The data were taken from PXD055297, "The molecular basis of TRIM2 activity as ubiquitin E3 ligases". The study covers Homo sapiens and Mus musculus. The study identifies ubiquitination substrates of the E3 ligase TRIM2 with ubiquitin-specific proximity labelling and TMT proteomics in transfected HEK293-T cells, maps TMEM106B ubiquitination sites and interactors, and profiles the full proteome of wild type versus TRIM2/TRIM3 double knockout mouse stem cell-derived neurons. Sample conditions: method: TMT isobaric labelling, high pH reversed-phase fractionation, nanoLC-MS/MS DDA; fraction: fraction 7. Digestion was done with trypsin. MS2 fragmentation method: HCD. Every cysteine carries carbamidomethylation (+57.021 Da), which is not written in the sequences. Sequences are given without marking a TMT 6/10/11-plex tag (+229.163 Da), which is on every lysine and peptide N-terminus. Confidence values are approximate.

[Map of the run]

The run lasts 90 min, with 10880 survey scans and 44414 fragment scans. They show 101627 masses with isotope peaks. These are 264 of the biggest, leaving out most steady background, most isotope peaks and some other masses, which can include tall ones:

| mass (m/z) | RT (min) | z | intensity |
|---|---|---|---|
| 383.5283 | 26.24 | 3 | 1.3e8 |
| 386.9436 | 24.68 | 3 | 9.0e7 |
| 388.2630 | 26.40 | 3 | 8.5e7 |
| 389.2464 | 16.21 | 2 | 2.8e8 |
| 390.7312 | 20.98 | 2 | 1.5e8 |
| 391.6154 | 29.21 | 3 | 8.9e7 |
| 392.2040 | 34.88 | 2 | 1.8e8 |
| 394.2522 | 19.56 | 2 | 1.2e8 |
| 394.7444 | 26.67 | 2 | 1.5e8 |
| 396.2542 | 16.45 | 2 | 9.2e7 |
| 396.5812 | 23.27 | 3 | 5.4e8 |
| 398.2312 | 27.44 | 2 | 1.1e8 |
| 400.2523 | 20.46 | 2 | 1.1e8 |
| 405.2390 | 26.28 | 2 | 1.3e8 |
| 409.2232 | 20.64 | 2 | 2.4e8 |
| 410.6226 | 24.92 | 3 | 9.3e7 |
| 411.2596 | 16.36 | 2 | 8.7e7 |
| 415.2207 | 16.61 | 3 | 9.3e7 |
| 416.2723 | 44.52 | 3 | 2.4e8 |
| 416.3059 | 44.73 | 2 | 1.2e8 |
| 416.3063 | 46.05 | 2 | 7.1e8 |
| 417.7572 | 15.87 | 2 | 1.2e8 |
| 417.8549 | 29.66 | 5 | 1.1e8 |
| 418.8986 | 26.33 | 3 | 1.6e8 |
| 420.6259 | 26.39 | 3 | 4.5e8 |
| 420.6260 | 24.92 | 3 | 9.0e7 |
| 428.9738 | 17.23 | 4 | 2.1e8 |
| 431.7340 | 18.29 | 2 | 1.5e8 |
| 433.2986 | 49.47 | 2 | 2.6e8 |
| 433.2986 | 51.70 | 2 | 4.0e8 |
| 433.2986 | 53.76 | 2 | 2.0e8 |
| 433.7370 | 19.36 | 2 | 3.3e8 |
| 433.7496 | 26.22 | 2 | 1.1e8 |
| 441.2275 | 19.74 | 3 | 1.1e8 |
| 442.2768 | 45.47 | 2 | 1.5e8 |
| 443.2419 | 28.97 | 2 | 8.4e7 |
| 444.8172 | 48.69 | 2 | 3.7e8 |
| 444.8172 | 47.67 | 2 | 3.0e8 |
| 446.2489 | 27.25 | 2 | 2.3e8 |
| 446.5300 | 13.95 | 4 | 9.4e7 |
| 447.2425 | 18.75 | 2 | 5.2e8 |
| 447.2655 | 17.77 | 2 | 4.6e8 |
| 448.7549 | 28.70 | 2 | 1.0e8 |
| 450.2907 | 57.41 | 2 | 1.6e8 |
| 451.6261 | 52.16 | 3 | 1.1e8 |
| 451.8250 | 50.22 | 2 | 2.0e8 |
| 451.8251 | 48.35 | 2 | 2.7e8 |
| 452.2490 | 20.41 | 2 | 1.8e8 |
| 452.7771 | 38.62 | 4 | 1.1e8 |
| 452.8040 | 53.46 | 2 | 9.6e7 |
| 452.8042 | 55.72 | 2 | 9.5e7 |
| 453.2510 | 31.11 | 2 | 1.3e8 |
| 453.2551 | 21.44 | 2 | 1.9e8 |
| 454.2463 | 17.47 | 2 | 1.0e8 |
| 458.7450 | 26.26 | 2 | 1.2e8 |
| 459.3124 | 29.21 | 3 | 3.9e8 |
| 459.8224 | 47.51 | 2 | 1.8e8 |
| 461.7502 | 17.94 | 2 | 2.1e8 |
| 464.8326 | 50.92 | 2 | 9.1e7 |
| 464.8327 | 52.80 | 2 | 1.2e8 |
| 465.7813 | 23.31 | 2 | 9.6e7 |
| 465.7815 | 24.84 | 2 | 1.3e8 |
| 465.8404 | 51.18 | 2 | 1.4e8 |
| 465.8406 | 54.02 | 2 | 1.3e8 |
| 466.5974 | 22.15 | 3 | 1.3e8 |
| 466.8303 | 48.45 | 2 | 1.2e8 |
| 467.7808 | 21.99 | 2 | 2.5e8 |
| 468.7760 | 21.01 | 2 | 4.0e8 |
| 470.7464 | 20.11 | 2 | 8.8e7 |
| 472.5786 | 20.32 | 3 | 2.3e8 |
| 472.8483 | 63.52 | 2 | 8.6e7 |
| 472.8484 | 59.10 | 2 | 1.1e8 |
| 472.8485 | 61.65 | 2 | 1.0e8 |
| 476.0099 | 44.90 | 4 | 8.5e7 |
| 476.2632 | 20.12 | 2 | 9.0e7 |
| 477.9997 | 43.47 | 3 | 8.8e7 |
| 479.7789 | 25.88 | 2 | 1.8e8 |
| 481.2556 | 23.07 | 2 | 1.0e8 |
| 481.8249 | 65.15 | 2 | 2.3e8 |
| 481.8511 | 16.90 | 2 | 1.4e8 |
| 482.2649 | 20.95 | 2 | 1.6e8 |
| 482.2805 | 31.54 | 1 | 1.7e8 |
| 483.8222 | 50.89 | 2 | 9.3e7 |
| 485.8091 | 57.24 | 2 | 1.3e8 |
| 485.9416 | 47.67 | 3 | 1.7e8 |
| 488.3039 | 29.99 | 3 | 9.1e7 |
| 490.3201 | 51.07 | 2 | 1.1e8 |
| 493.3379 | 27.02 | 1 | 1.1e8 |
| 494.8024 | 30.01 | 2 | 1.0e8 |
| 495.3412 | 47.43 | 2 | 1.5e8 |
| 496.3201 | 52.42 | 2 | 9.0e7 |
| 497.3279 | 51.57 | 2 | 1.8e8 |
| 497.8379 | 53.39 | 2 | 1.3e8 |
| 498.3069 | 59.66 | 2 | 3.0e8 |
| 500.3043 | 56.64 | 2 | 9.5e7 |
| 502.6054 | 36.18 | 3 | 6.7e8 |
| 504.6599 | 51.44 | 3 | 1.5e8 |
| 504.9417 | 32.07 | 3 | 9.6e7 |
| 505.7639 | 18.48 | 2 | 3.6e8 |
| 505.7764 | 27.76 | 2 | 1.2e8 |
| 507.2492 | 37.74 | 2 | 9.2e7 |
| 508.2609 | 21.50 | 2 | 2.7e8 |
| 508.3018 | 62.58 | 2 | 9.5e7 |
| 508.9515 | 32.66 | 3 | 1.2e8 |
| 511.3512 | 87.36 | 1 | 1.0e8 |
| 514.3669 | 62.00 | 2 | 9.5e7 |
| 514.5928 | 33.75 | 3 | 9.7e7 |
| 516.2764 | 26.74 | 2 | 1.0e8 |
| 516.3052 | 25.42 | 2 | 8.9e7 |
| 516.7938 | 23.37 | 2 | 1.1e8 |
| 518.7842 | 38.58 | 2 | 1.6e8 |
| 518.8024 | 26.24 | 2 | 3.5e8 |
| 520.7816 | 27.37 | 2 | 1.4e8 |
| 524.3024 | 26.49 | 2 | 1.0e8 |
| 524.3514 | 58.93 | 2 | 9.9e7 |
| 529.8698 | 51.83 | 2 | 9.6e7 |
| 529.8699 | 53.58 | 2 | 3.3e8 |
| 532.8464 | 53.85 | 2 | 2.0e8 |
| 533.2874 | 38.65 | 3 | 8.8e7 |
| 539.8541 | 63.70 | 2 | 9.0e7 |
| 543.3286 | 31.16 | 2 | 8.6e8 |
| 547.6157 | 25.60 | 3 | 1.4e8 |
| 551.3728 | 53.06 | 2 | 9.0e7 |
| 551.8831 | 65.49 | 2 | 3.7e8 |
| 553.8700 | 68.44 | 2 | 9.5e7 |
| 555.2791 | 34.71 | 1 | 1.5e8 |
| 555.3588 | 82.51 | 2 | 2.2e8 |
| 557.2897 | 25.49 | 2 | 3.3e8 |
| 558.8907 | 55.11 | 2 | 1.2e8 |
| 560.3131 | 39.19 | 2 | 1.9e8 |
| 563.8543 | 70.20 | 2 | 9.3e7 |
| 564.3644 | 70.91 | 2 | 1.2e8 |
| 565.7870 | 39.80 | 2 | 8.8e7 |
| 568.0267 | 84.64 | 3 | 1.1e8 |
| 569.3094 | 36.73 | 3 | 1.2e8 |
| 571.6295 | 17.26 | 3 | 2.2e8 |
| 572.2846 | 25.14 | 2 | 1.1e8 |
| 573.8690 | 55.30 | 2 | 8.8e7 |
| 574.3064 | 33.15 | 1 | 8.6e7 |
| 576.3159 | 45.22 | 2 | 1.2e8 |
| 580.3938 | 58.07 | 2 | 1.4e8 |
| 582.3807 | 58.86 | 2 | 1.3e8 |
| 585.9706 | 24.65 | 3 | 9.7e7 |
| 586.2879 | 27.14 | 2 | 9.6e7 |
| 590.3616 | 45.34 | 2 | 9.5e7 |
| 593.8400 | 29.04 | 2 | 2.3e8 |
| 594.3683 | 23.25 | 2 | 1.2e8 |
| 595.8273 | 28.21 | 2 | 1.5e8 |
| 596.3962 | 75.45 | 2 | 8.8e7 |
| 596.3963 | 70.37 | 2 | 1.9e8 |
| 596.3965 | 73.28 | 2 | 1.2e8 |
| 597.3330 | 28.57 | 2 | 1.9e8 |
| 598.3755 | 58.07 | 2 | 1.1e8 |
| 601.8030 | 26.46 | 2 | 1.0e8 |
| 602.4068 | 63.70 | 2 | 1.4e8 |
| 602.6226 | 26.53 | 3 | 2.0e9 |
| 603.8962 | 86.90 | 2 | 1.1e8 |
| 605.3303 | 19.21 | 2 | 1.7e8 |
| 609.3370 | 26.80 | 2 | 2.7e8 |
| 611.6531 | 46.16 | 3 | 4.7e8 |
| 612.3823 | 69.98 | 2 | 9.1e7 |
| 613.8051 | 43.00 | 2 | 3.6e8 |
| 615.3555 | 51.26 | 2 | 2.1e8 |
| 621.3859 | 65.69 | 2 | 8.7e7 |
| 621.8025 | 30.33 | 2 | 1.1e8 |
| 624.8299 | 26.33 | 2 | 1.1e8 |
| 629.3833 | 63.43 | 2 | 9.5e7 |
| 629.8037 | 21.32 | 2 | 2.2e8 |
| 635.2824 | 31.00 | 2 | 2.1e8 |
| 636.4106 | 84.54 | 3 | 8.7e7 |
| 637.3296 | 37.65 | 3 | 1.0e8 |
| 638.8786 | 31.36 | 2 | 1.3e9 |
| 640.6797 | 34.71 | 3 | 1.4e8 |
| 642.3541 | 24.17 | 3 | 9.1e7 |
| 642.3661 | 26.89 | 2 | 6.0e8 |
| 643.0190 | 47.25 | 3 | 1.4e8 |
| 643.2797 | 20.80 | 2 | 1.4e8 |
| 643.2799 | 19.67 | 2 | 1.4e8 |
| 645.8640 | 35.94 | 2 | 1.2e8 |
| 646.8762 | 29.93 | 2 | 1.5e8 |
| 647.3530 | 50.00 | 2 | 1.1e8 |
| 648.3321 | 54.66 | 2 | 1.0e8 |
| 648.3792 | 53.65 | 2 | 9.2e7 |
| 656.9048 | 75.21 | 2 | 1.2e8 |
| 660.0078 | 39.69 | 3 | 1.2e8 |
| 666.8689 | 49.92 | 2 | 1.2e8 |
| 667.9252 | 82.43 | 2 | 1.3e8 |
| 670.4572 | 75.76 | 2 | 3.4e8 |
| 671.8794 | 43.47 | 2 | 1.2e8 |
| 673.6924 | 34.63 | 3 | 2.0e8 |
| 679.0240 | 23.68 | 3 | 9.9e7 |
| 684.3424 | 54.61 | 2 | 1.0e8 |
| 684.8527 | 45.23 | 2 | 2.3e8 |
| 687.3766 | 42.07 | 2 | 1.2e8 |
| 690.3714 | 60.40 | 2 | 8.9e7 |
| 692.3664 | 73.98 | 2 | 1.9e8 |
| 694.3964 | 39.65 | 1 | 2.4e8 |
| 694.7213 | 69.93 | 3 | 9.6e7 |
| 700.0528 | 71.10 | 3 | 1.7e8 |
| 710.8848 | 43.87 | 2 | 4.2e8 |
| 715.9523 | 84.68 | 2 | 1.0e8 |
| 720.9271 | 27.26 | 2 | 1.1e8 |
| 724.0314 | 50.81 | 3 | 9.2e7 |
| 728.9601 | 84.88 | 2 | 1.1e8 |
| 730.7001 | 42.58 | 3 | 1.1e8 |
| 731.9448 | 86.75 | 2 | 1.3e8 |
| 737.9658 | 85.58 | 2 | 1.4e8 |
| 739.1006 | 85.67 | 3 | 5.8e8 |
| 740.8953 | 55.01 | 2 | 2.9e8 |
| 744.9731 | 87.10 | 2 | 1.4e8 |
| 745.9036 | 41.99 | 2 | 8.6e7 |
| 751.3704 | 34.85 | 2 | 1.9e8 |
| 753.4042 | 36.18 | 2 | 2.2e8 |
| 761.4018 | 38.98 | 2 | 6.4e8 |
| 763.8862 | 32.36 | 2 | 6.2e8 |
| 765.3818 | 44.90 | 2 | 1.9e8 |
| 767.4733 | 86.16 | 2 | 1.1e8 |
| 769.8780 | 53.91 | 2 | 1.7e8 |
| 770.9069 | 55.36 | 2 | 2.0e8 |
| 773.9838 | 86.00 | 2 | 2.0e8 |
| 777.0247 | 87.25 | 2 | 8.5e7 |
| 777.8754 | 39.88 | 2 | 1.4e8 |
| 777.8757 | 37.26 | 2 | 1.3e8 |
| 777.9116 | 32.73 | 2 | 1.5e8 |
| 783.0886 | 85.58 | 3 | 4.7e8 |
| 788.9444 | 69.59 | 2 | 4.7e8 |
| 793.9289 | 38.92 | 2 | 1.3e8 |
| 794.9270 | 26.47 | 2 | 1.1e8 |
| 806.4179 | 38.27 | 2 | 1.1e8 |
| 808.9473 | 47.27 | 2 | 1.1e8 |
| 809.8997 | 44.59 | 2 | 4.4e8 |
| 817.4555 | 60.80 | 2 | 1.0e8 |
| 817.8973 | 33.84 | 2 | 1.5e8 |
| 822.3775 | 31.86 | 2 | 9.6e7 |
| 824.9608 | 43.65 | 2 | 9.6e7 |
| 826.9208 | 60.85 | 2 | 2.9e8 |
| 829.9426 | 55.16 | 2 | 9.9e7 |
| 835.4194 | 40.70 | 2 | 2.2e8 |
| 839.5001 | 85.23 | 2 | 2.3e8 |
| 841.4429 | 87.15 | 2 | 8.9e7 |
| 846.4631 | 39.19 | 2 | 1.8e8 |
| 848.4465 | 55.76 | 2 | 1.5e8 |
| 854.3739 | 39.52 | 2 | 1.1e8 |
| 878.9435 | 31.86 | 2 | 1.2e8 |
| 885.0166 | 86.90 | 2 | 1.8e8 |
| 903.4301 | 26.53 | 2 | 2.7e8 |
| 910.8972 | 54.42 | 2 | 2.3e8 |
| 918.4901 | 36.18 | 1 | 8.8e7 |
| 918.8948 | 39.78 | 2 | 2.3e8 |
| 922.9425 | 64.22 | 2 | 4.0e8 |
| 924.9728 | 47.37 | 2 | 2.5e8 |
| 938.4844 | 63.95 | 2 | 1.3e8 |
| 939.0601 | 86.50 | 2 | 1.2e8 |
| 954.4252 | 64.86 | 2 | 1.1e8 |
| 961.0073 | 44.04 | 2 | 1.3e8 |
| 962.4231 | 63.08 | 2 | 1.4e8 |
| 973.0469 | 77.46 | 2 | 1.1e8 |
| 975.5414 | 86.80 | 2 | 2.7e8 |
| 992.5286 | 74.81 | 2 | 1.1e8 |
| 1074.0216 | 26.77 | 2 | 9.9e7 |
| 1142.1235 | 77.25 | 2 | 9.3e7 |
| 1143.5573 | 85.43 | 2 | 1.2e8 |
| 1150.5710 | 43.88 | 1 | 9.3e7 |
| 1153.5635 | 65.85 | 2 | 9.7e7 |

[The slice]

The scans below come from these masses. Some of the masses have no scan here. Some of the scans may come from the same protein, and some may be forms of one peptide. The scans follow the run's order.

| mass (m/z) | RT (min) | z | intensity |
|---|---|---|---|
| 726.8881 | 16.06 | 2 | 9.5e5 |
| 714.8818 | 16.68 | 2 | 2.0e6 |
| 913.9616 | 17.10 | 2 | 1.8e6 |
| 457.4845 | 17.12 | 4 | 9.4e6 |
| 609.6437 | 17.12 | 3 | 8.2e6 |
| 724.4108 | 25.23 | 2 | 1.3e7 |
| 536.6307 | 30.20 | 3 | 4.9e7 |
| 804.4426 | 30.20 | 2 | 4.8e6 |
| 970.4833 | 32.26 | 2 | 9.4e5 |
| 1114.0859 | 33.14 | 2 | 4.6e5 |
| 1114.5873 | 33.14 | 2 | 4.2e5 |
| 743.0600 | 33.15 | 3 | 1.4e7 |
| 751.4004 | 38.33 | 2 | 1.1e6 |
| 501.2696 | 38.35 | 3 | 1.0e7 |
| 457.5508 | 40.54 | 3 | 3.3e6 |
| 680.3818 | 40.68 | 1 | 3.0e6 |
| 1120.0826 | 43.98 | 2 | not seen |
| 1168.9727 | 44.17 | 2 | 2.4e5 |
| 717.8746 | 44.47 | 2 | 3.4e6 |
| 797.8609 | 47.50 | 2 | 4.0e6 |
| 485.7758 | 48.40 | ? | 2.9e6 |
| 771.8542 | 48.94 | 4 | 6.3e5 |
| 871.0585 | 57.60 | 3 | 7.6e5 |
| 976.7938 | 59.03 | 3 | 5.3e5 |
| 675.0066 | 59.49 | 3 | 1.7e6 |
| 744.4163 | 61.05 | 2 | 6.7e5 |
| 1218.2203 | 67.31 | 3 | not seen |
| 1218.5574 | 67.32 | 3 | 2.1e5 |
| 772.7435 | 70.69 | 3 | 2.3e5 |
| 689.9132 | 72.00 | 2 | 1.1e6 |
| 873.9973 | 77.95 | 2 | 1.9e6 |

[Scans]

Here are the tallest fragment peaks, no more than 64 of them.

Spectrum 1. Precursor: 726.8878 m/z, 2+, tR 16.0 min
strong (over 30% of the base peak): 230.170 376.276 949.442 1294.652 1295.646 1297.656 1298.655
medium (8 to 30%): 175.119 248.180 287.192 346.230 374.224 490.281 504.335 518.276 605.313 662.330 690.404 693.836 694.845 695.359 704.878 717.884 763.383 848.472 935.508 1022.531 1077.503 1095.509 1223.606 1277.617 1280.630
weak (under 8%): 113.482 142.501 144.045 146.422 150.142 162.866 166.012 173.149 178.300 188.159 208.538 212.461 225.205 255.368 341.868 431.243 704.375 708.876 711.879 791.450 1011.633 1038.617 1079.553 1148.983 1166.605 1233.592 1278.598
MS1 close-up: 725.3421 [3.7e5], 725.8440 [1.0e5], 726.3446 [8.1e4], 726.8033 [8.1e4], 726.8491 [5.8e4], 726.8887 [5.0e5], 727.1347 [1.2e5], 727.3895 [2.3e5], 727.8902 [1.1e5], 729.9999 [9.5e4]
Proposed peptides:
1) GSGSSGTGEQK [99%]
Peak assignments: intact tag at 230.17, y1 at 376.28, b9 at 949.44, precursor-H2O++ at 717.88, y2 at 504.34, b10 at 1077.50, y6 at 848.47, b2 at 374.22, b4 at 518.28, b6 at 662.33, b1 at 287.19, y4 at 690.40, a2 at 346.23, y7 at 935.51, a4 at 490.28, b5 at 605.31, b7 at 763.38, y8 at 1022.53, y9 at 1079.55, y10 at 1166.61, y5 at 791.45, b3 at 431.24

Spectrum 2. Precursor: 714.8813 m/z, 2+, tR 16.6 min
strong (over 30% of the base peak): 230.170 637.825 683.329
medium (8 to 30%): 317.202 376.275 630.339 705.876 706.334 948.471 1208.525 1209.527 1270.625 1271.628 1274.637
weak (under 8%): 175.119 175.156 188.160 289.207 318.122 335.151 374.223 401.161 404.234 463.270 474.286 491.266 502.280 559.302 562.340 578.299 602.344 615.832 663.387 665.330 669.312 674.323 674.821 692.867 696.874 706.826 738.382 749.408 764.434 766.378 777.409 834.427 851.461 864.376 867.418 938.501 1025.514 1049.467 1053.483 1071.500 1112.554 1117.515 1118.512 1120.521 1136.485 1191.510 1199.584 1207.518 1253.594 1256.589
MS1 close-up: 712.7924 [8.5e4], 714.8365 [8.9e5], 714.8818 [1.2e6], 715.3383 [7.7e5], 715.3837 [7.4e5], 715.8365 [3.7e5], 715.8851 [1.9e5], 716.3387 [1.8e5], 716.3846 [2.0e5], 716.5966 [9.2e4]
Proposed peptides:
1) SSSSSTTGEK [99%]
Peak assignments: intact tag at 230.17, b1 at 317.20, precursor-H2O++ at 705.88, y1 at 376.28, y3 at 562.34, a1 at 289.21, b9 at 1053.48, y6 at 851.46, y4 at 663.39, b3 at 491.27, y9 at 1112.55, b5 at 665.33, b4 at 578.30, b2 at 404.23, b6 at 766.38, y5 at 764.43, b7 at 867.42, y7 at 938.50, a6 at 738.38, a3 at 463.27

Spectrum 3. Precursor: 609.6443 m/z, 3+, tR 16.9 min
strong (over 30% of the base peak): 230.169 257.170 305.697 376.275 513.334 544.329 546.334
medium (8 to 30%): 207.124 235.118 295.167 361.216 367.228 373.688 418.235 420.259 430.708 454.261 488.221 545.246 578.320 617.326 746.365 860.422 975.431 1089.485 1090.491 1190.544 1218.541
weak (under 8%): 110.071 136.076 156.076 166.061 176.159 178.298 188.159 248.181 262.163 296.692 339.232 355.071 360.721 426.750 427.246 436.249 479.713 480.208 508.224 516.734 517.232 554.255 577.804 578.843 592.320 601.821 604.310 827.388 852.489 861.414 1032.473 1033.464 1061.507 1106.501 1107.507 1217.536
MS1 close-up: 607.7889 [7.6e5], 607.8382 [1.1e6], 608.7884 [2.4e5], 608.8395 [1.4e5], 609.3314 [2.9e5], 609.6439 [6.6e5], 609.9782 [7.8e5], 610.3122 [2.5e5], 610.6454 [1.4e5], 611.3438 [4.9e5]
Proposed peptides:
1) HSYENDGGQPHK [99%]
Peak assignments: y1 at 376.28, y2++ at 257.17, intact tag at 230.17, y2 at 513.33, y3++ at 305.70, b1 at 367.23, b2 at 454.26, internal PH at 235.12, b6 at 975.43, b4 at 746.37, b6++ at 488.22, b9 iso1 at 1218.54, b3 at 617.33, y4-NH3++ at 361.22, internal PH-CO at 207.12, b8 at 1089.49, b5++ at 430.71, b8++ at 545.25, b4++ at 373.69, b5 at 860.42, y6-NH3++ at 418.24, Y immonium at 136.08, b9 at 1217.54, H immonium at 110.07, y6 at 852.49, b7-NH3++ at 508.22, b6-NH3++ at 479.71, a1 at 339.23, b2-H2O at 436.25, b7 at 1032.47, y6++ at 426.75, b7++ at 516.73

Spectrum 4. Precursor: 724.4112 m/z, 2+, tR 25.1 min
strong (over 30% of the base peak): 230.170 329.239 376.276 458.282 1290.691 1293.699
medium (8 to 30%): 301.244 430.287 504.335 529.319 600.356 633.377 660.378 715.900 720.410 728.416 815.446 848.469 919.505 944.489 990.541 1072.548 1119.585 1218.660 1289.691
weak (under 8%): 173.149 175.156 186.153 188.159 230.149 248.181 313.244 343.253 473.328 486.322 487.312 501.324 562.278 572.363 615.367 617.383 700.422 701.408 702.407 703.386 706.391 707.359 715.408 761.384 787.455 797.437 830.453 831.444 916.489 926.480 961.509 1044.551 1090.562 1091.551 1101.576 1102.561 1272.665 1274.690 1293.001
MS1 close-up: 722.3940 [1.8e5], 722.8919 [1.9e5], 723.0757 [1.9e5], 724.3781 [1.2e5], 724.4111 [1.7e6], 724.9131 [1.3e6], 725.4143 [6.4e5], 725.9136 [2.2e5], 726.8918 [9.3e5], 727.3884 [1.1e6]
Proposed peptides:
1) VEAAQSEQK [99%]
Peak assignments: intact tag at 230.17, b2 at 458.28, b1 at 329.24, y1 at 376.28, a1 at 301.24, b3 at 529.32, y2 at 504.34, b4 at 600.36, y8 at 1119.59, y4 at 720.41, b5 at 728.42, y7 at 990.54, y6 at 919.51, b7 at 944.49, y5 at 848.47, b6 at 815.45, a2 at 430.29, b8 at 1072.55, y3 at 633.38, precursor-NH3++ at 715.90, a3 at 501.32, precursor-H2O++ at 715.41, y5-NH3 at 831.44, a5 at 700.42, a4 at 572.36, a7 at 916.49, y2-NH3 at 487.31, y8-H2O at 1101.58, a8 at 1044.55, b6-H2O at 797.44, b7-H2O at 926.48, y5-H2O at 830.45, a6 at 787.46, y8-NH3 at 1102.56, y4-NH3 at 703.39, y3-H2O at 615.37, y2-H2O at 486.32

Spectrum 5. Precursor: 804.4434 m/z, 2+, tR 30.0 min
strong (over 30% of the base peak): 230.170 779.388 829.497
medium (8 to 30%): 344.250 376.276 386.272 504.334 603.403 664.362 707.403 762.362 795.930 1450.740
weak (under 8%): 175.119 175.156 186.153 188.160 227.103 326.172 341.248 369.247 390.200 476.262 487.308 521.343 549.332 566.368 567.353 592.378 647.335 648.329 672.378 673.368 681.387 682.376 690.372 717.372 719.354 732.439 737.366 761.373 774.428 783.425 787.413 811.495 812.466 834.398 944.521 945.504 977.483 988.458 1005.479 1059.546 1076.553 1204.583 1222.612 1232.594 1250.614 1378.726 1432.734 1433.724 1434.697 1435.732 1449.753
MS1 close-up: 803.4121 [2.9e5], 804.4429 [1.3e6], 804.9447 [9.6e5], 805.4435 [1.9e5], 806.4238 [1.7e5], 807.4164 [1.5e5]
Proposed peptides:
1) RYDDPEVQK [99%]
Peak assignments: b4 at 779.39, y5 at 829.50, intact tag at 230.17, b3 at 664.36, b4-NH3 at 762.36, y1 at 376.28, precursor-NH3++ at 795.93, b1 at 386.27, y2 at 504.33, y3 at 603.40, b3-NH3 at 647.34, y6 at 944.52, b6 at 1005.48, b2 at 549.33, b4-H2O at 761.37, y7 at 1059.55, y8 at 1222.61, y4 at 732.44, b4++ at 390.20, b6-NH3 at 988.46, y2-NH3 at 487.31, a6 at 977.48, a2 at 521.34, y5-NH3 at 812.47, y5-H2O at 811.50, internal PE at 227.10, internal PEV at 326.17

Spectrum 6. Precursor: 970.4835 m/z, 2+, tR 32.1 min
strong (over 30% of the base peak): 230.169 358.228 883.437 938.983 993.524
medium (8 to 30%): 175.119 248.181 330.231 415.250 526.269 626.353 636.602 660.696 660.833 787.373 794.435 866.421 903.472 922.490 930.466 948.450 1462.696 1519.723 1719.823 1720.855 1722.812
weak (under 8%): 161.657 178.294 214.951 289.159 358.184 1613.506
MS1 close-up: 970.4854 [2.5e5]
Proposed peptides:
1) QGPGGPAQAPPYPGM[Oxidation]NR [98%]
Peak assignments: intact tag at 230.17, b1 at 358.23, y8-CH4SO at 883.44, b9 at 993.52, b8 at 922.49, b2 at 415.25, a1 at 330.23, y5-CH4SO at 526.27, b7 at 794.44, b5 at 626.35, y1 at 175.12, y2 at 289.16

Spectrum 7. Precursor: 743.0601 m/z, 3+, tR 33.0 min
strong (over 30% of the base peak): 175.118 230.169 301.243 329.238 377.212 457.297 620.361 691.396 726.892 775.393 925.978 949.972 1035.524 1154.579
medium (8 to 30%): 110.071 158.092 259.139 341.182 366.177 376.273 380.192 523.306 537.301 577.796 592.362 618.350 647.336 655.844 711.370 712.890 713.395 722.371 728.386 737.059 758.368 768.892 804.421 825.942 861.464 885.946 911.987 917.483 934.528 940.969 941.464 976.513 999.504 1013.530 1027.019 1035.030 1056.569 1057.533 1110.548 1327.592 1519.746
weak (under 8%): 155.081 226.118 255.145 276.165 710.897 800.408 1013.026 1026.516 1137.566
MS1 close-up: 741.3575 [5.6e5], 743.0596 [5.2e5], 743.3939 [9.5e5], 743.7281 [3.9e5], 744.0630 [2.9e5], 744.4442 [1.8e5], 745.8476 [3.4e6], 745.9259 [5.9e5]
Proposed peptides:
1) VQYAPERPGPQPTAETTR [99%]
Peak assignments: intact tag at 230.17, y11 at 1154.58, b4 at 691.40, y7 at 775.39, b1 at 329.24, y1 at 175.12, y17++ at 949.97, b3 at 620.36, b2 at 457.30, a1 at 301.24, y3 at 377.21, b11++ at 726.89, b15++ at 925.98, b7++ at 537.30, y16++ at 885.95, b7-NH3 at 1056.57, y14++ at 768.89, y12++ at 655.84, y17-NH3++ at 941.46, b17++ at 1027.02, y10 at 1057.53, y14-NH3 at 1519.75, y2-NH3 at 259.14, b6 at 917.48, y13-H2O++ at 711.37, b13++ at 825.94, y11++ at 577.80, b16++ at 976.51, precursor-H2O+++ at 737.06, a3 at 592.36, y12-NH3++ at 647.34, y17-H2O++ at 940.97, y1-NH3 at 158.09, internal PGPQ at 380.19, y7-NH3 at 758.37, b14++ at 861.46, y11-NH3 at 1137.57, y2 at 276.17, internal PG at 155.08, internal PQ at 226.12

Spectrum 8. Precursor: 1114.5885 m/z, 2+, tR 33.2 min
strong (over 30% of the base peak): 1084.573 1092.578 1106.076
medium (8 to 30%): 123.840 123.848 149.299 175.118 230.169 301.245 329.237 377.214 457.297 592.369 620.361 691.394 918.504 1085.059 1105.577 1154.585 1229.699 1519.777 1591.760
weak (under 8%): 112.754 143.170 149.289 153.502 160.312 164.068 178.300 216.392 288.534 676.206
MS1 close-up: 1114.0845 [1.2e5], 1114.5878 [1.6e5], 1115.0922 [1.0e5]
Proposed peptides:
1) VQYAPERPGPQPTAETTR with an M+1 precursor [90%]
Peak assignments: precursor-NH3++ iso1 at 1106.08, b3 at 620.36, intact tag at 230.17, precursor-NH3++ at 1105.58, b1 at 329.24, b2 at 457.30, b4 at 691.39, y1 at 175.12, y11 at 1154.59, y3 at 377.21, a1 at 301.25, a3 at 592.37, y14-NH3 at 1519.78

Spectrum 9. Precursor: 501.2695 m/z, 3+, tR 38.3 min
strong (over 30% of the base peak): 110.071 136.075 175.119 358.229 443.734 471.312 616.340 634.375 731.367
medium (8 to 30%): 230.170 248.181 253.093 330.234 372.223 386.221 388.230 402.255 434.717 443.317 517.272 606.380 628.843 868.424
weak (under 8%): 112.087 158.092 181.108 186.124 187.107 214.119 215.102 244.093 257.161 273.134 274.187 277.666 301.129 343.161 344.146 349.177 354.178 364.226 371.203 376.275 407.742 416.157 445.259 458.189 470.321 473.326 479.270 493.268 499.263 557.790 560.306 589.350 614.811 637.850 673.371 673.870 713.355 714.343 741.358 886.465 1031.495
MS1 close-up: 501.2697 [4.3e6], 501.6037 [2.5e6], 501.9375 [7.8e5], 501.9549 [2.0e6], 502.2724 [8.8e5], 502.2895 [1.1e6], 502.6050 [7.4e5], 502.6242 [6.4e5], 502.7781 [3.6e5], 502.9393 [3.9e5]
Proposed peptides:
1) QLYHDVENVR [99%]
Peak assignments: b2 at 471.31, b3 at 634.38, b1 at 358.23, H immonium at 110.07, y6 at 731.37, y5 at 616.34, b5++ at 443.73, Y immonium at 136.08, y1 at 175.12, y4 at 517.27, a3 at 606.38, y7++ at 434.72, y3 at 388.23, intact tag at 230.17, internal HD at 253.09, y7 at 868.42, a2 at 443.32, b4++ at 386.22, a1 at 330.23, y3-NH3 at 371.20, y1-NH3 at 158.09, internal DV-CO at 187.11, y2-NH3 at 257.16, b6++ at 493.27, internal EN at 244.09, y2 at 274.19, internal VEN at 343.16, b7++ at 557.79, internal DV at 215.10, y6-NH3 at 714.34, internal DVEN at 458.19, y4-H2O at 499.26, internal DVE at 344.15, internal NV-CO at 186.12, b8++ at 614.81, internal YH at 301.13, internal NV at 214.12, internal YH-CO at 273.13, y6-H2O at 713.36, internal YHD at 416.16, b5 at 886.47, R-NH3 immonium at 112.09, y8 at 1031.50

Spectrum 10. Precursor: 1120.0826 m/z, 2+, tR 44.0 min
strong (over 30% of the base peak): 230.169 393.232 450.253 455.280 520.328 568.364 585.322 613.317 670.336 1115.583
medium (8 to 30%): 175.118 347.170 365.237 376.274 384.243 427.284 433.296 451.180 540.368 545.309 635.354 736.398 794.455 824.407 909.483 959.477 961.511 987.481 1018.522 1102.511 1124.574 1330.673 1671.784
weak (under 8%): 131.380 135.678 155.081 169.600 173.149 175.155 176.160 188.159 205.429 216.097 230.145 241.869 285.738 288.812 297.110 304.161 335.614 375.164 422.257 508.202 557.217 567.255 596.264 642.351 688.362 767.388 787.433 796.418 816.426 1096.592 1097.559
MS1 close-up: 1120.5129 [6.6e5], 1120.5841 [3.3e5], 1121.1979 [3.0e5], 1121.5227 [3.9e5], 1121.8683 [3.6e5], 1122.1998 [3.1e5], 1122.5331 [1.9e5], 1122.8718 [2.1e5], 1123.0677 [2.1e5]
Proposed peptides:
1) PGALPEDTNPGPQTDSGK [99%]
Peak assignments: intact tag at 230.17, b3 at 455.28, b4 at 568.36, y9 at 1115.58, y3 at 520.33, b7 at 909.48, a4 at 540.37, b9 at 1124.57, a3 at 427.28, y7 at 961.51, y14 at 1671.78, y11 at 1330.67, y1 at 376.27, y4 at 635.35, y2 at 433.30, b2 at 384.24, b6 at 794.46, y5 at 736.40, internal PEDTN at 557.22, internal PGPQTD at 596.26

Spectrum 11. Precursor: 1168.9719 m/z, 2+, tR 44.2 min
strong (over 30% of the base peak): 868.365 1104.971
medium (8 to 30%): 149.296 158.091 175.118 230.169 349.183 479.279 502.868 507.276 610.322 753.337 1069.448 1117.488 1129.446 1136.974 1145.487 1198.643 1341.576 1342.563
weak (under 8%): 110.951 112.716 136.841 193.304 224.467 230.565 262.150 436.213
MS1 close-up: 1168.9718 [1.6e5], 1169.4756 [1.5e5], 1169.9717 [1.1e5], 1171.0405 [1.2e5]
Proposed peptides:
1) GGYMDDGGYSM[Oxidation]NFNM[Oxidation]SSSR [90%]
Peak assignments: b6 at 868.37, b5 at 753.34, a3 at 479.28, b3 at 507.28, precursor-CH4SO++ at 1136.97, intact tag at 230.17, y3 at 349.18, y1 at 175.12, b9 at 1145.49, y1-NH3 at 158.09, y2 at 262.15, y4 at 436.21

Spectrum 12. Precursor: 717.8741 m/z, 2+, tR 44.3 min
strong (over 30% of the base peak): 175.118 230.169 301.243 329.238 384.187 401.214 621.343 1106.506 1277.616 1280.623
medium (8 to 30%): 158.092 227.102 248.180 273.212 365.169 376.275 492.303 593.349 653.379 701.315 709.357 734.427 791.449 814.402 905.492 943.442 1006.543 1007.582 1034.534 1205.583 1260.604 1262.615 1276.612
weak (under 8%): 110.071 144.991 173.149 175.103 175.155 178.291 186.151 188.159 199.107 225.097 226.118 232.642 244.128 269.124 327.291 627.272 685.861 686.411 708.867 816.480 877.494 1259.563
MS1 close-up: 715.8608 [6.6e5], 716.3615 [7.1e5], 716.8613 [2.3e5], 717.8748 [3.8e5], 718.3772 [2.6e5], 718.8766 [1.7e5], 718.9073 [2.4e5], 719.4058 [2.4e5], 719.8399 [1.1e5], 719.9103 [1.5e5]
Proposed peptides:
1) VYELGNEPER [99%]
Peak assignments: intact tag at 230.17, y3 at 401.21, y1 at 175.12, b1 at 329.24, y9 at 1106.51, y3-NH3 at 384.19, a1 at 301.24, b3 at 621.34, b7 at 1034.53, y7 at 814.40, b6 at 905.49, b2 at 492.30, b5 at 791.45, b4 at 734.43, y8 at 943.44, a7 at 1006.54, internal EP at 227.10, y6 at 701.32, precursor-NH3++ at 709.36, a3 at 593.35, y1-NH3 at 158.09, internal EP-CO at 199.11, a6 at 877.49, precursor-H2O++ at 708.87, y5-NH3 at 627.27

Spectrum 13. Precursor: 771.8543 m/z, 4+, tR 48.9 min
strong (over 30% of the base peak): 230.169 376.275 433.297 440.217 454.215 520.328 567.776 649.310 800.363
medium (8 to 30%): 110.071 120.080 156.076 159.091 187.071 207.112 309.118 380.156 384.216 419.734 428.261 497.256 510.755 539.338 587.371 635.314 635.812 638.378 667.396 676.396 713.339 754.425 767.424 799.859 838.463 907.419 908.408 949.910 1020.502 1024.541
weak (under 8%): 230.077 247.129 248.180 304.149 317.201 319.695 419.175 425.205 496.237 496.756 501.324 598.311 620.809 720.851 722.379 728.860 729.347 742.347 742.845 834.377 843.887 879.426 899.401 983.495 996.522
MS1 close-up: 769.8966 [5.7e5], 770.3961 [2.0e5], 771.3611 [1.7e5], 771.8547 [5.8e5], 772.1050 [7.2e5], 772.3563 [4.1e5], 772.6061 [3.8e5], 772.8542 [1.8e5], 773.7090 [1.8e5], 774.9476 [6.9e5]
Proposed peptides:
1) SGSHDGHINYWDSETGENDSFSGK [99%]
Peak assignments: y3 at 520.33, y2 at 433.30, intact tag at 230.17, b9++ at 567.78, b10++ at 649.31, b12++ iso1 at 800.36, y1 at 376.28, b7++ at 454.22, y4 at 667.40, b5 at 713.34, F immonium at 120.08, b12++ at 799.86, H immonium at 110.07, y5 at 754.43, y10++ at 635.81, b7 at 907.42, b8++ at 510.76, W immonium at 159.09, b15-NH3++ at 949.91, b8 at 1020.50, internal GE at 187.07, b11++ iso1 at 742.85, internal ND at 230.08, b13-H2O++ at 834.38, b11++ at 742.35, y7 at 983.50, b4 at 598.31, b1 at 317.20, a7 at 879.43

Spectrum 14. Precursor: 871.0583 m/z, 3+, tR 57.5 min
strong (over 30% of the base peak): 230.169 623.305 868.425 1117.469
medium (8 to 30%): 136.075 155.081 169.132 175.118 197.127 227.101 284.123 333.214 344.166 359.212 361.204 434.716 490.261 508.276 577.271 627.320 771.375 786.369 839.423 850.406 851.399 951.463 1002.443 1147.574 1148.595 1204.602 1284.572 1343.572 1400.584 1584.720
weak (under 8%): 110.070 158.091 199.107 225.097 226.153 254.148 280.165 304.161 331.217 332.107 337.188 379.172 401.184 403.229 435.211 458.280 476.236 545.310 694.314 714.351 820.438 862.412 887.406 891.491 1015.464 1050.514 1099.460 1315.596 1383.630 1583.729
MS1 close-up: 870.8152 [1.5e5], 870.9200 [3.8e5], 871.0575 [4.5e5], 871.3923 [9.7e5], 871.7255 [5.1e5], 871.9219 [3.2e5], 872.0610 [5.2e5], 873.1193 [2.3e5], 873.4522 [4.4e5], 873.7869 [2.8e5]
Proposed peptides:
1) MFDYTDDPEGPVM[Oxidation]PGSHSVER [99%]
Peak assignments: y8 at 868.43, b7 at 1117.47, b3 at 623.31, intact tag at 230.17, b6 at 1002.44, y1 at 175.12, y9-CH4SO at 951.46, b4 at 786.37, internal PV-CO at 169.13, internal PE at 227.10, internal PEG at 284.12, y12-CH4SO at 1204.60, y4 at 490.26, internal PVM[Oxidation] at 344.17, b2 at 508.28, internal GP at 155.08, Y immonium at 136.08, y7 at 771.38, y5 at 627.32, b10 at 1400.58, y8++ at 434.72, b9 at 1343.57, y8-NH3 at 851.40, a1 at 333.21, internal PV at 197.13, y9 at 1015.46, b7-H2O at 1099.46, internal PE-CO at 199.11, y2 at 304.16, internal GPV at 254.15, y3 at 403.23, H immonium at 110.07, y1-NH3 at 158.09, y6 at 714.35, internal PGSH at 379.17, internal GPVM[Oxidation] at 401.18, internal SH at 225.10, internal TDD at 332.11

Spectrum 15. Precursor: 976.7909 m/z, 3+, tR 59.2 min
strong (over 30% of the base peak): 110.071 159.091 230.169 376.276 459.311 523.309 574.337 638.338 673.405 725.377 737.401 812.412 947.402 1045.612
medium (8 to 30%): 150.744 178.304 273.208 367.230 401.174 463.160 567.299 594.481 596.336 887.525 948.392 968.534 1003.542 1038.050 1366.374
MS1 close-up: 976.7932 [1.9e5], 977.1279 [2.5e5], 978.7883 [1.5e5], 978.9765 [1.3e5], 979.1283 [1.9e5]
Proposed peptides: unassigned

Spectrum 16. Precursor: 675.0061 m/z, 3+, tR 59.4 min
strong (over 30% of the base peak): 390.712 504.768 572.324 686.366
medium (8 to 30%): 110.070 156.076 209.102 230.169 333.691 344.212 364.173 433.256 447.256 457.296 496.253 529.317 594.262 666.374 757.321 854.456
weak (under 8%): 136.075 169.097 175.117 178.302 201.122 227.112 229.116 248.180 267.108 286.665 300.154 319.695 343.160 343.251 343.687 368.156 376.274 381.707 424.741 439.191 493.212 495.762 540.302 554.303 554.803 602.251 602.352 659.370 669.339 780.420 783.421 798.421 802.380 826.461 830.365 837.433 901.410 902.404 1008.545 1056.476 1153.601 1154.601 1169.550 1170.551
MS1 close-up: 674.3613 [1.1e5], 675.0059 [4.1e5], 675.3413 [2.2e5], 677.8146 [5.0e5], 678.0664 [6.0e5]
Proposed peptides:
1) NIDNPAIADIYTEHAH [50%]
2) NIDNPALADIYTEHAH [50%]
These differ only by I and L, which have the same mass.
Peak assignments for the leading candidate: b4 at 686.37, b3 at 572.32, b6 at 854.46, intact tag at 230.17, H immonium at 110.07, y3 at 364.17, y1 at 156.08, y2-H2O at 209.10, b2 at 457.30, y6 at 757.32, y5 at 594.26, b1 at 344.21, y2 at 227.11, a6 at 826.46, y9 at 1056.48, b5 at 783.42, y4 at 493.21, internal TEH at 368.16, internal IAD at 300.15, internal IDN at 343.16, internal EH at 267.11, b9 iso1 at 1154.60, internal TEHA at 439.19, b9 at 1153.60, b6-NH3 at 837.43, Y immonium at 136.08, internal ID at 229.12, y10 iso1 at 1170.55, internal PA at 169.10, y10 at 1169.55, internal ID-CO at 201.12, b3-H2O at 554.30

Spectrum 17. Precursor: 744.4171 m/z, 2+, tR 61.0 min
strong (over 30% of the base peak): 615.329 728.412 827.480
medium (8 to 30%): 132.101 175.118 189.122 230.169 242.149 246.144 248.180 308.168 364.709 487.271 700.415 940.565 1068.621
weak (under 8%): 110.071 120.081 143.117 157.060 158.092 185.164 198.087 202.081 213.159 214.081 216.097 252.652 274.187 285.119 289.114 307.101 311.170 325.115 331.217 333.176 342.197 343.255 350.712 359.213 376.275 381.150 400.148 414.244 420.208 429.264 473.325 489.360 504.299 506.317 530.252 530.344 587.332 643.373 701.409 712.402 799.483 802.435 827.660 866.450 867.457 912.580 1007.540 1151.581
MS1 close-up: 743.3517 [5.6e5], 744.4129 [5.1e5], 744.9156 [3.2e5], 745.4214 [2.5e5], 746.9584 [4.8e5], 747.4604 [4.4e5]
Proposed peptides:
1) EQQIVIQSSGGL [99%]
Peak assignments: b5 at 827.48, b4 at 728.41, b3 at 615.33, b6 at 940.57, intact tag at 230.17, a4 at 700.42, internal QI at 242.15, y2 at 189.12, b2 at 487.27, b7 at 1068.62, y1 at 132.10, y3 at 246.14, a5 at 799.48, internal QS-H2O at 198.09, a3 at 587.33, b1 at 359.21, y6-H2O at 530.25, internal SSGG at 289.11, internal IV-CO at 185.16, internal SGG at 202.08, internal QS at 216.10, internal IV at 213.16, y4 at 333.18, a1 at 331.22, y5 at 420.21

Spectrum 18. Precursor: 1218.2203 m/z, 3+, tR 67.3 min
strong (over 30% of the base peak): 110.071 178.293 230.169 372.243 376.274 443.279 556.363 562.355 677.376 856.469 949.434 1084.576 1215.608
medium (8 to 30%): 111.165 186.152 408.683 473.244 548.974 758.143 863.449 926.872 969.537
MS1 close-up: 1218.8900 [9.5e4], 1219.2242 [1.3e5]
Proposed peptides:
1) AAALGQDLDMHDADEDASGSGGGQQYADDWK [90%]
Peak assignments: y2 at 562.36, b9 at 1084.58, intact tag at 230.17, b7 at 856.47, y1 at 376.27, b3 at 443.28, b4 at 556.36, y3 at 677.38, H immonium at 110.07, b16++ at 949.43, b2 at 372.24, b10 at 1215.61, y5 at 863.45, b8 at 969.54

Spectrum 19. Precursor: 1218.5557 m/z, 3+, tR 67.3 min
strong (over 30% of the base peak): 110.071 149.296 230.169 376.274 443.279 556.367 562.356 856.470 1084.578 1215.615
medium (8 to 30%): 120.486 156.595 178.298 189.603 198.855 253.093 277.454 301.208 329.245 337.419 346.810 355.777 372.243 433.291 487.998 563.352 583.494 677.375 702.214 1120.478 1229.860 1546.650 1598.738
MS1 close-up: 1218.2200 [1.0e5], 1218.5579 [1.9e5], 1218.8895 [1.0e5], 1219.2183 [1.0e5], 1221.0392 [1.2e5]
Proposed peptides:
1) AAALGQDLDMHDADEDASGSGGGQQYADDWK with an M+1 precursor [90%]
Peak assignments: y2 at 562.36, b9 at 1084.58, intact tag at 230.17, b7 at 856.47, b3 at 443.28, y1 at 376.27, b4 at 556.37, b10 at 1215.62, H immonium at 110.07, y3 at 677.38, b2 at 372.24, b1 at 301.21, b21-NH3++ at 1120.48, internal HD at 253.09

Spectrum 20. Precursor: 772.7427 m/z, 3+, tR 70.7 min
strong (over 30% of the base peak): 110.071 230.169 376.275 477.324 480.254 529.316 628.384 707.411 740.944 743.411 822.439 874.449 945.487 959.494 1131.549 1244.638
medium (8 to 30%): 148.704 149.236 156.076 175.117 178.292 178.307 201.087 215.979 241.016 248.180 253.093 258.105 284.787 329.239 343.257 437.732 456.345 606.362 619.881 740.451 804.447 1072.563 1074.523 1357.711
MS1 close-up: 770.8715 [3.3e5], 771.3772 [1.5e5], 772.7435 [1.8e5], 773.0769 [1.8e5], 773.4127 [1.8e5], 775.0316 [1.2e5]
Proposed peptides:
1) VEAVN[Deamidated]MAEGIIHDTETK [99%]
Peak assignments: b9 at 1131.55, b5 at 743.41, intact tag at 230.17, y4 at 707.41, y5 at 822.44, H immonium at 110.07, b4 at 628.38, y6 at 959.49, y6++ at 480.25, b10 at 1244.64, b6 at 874.45, y2 at 477.32, b3 at 529.32, y1 at 376.28, b7 at 945.49, b1 at 329.24, internal HD at 253.09, b11 at 1357.71, y3 at 606.36, b8 at 1074.52, internal EA at 201.09, internal AEG at 258.11

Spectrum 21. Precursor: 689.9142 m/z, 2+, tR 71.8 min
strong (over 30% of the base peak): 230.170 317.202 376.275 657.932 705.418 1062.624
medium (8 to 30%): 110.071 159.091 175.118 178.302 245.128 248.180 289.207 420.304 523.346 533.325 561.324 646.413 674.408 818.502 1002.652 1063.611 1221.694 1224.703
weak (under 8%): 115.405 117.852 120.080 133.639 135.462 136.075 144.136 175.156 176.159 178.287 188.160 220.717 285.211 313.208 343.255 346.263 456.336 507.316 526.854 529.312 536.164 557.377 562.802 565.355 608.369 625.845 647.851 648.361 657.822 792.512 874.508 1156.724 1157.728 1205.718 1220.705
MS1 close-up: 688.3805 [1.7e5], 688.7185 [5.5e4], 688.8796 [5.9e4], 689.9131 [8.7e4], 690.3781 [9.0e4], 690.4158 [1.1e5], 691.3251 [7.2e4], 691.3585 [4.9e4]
Proposed peptides:
1) SPFLPTMK [98%]
Peak assignments: intact tag at 230.17, y4 at 705.42, b1 at 317.20, y1 at 376.28, y7 at 1062.62, b4 at 674.41, b3 at 561.32, a1 at 289.21, a4 at 646.41, y5 at 818.50, a3 at 533.33, y2 at 507.32, y3 at 608.37, F immonium at 120.08

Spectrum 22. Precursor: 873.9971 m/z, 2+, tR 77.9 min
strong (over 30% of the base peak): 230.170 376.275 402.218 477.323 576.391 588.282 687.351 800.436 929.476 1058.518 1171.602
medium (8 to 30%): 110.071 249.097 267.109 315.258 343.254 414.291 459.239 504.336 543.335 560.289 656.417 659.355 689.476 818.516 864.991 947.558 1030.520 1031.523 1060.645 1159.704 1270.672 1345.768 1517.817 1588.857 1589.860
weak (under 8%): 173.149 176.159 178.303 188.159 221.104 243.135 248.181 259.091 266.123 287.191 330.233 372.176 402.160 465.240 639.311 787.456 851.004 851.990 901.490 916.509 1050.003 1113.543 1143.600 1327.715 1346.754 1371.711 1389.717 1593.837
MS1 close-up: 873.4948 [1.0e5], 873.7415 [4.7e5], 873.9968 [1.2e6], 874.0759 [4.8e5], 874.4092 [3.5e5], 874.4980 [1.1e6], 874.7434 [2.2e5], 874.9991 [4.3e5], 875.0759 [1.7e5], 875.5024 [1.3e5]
Proposed peptides:
1) GDGEVLEEIVTK [99%]
Peak assignments: intact tag at 230.17, b8 at 1058.52, y1 at 376.28, b4 at 588.28, y2 at 477.32, b2 at 402.22, b5 at 687.35, y3 at 576.39, b9 at 1171.60, b7 at 929.48, b6 at 800.44, b10 at 1270.67, y4 at 689.48, y6 at 947.56, y7 at 1060.65, y5 at 818.52, a4 at 560.29, precursor-H2O++ at 864.99, a5 at 659.36, y10 at 1345.77, a8 at 1030.52, b3 at 459.24, y8 at 1159.70, b1 at 287.19, b11 at 1371.71, internal LEE at 372.18, a9 at 1143.60, internal EE at 259.09, internal LE at 243.14

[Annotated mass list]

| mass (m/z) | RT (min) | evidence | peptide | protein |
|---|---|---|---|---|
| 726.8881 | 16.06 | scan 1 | GSGSSGTGEQK | Hspa9 |
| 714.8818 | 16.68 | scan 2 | SSSSSTTGEK | Arid1b |
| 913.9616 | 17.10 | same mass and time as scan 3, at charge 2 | HSYENDGGQPHK | Ncbp1 |
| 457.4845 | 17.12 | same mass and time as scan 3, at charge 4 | HSYENDGGQPHK | Ncbp1 |
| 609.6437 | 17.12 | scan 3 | HSYENDGGQPHK | Ncbp1 |
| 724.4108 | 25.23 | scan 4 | VEAAQSEQK | Ncbp1 |
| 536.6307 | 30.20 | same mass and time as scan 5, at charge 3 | RYDDPEVQK | Hspa9 |
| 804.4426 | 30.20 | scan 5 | RYDDPEVQK | Hspa9 |
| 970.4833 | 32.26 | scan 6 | QGPGGPAQAPPYPGM[Oxidation]NR | Arid1b |
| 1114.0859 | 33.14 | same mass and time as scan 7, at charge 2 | VQYAPERPGPQPTAETTR | Arrb1 |
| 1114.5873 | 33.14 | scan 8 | VQYAPERPGPQPTAETTR with an M+1 precursor | Arrb1 |
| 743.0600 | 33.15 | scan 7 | VQYAPERPGPQPTAETTR | Arrb1 |
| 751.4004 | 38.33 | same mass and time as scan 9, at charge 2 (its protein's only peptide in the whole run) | QLYHDVENVR | Elmod2 (rests on one peptide) |
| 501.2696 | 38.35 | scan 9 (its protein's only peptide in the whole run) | QLYHDVENVR | Elmod2 (rests on one peptide) |
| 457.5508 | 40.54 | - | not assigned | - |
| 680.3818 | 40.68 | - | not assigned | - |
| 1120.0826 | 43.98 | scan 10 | PGALPEDTNPGPQTDSGK | Arid1b |
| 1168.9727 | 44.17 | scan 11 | GGYMDDGGYSM[Oxidation]NFNM[Oxidation]SSSR | Rbmxl1 |
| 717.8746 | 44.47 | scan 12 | VYELGNEPER | Arid1b |
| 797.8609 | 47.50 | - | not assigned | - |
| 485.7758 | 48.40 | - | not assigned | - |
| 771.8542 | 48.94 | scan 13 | SGSHDGHINYWDSETGENDSFSGK | Wdr1 |
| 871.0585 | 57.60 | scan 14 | MFDYTDDPEGPVM[Oxidation]PGSHSVER | Ncbp1 |
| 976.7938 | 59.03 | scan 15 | not assigned | - |
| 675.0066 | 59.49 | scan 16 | NIDNPAIADIYTEHAH (I or L uncertain) | Wdr1 |
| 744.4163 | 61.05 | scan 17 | EQQIVIQSSGGL | Hspa9 |
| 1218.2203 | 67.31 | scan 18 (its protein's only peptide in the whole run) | AAALGQDLDMHDADEDASGSGGGQQYADDWK | Gpc2 (rests on one peptide) |
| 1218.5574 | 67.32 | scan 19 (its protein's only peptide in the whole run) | AAALGQDLDMHDADEDASGSGGGQQYADDWK with an M+1 precursor | Gpc2 (rests on one peptide) |
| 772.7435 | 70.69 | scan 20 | VEAVN[Deamidated]MAEGIIHDTETK | Hspa9 |
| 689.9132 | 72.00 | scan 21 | SPFLPTMK | Arid1b |
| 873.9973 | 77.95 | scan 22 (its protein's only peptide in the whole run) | GDGEVLEEIVTK | Arl6ip4 (rests on one peptide) |

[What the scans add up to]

- Scans 1, 5, 17 and 20: 4 peptides of Stress-70 protein, mitochondrial (Hspa9, P38647). These scans cover residues 127-135, 542-553, 579-595 and 661-671 of its 679 residues.
- Scans 2, 6, 10, 12 and 21: 5 peptides of AT-rich interactive domain-containing protein 1B (Arid1b, E9Q4N7). These scans cover residues 1104-1113, 1117-1126, 1536-1552, 1629-1636 and 1942-1959 of its 2306 residues.
- Scans 3, 4 and 14: 3 peptides of Nuclear cap-binding protein subunit 1 (Ncbp1, Q3UYV9). These scans cover residues 6-17, 291-311 and 699-707 of its 790 residues.
- Scans 13 and 16: 2 peptides of WD repeat-containing protein 1 (Wdr1, O88342). These scans cover residues 44-59 and 339-362 of its 606 residues.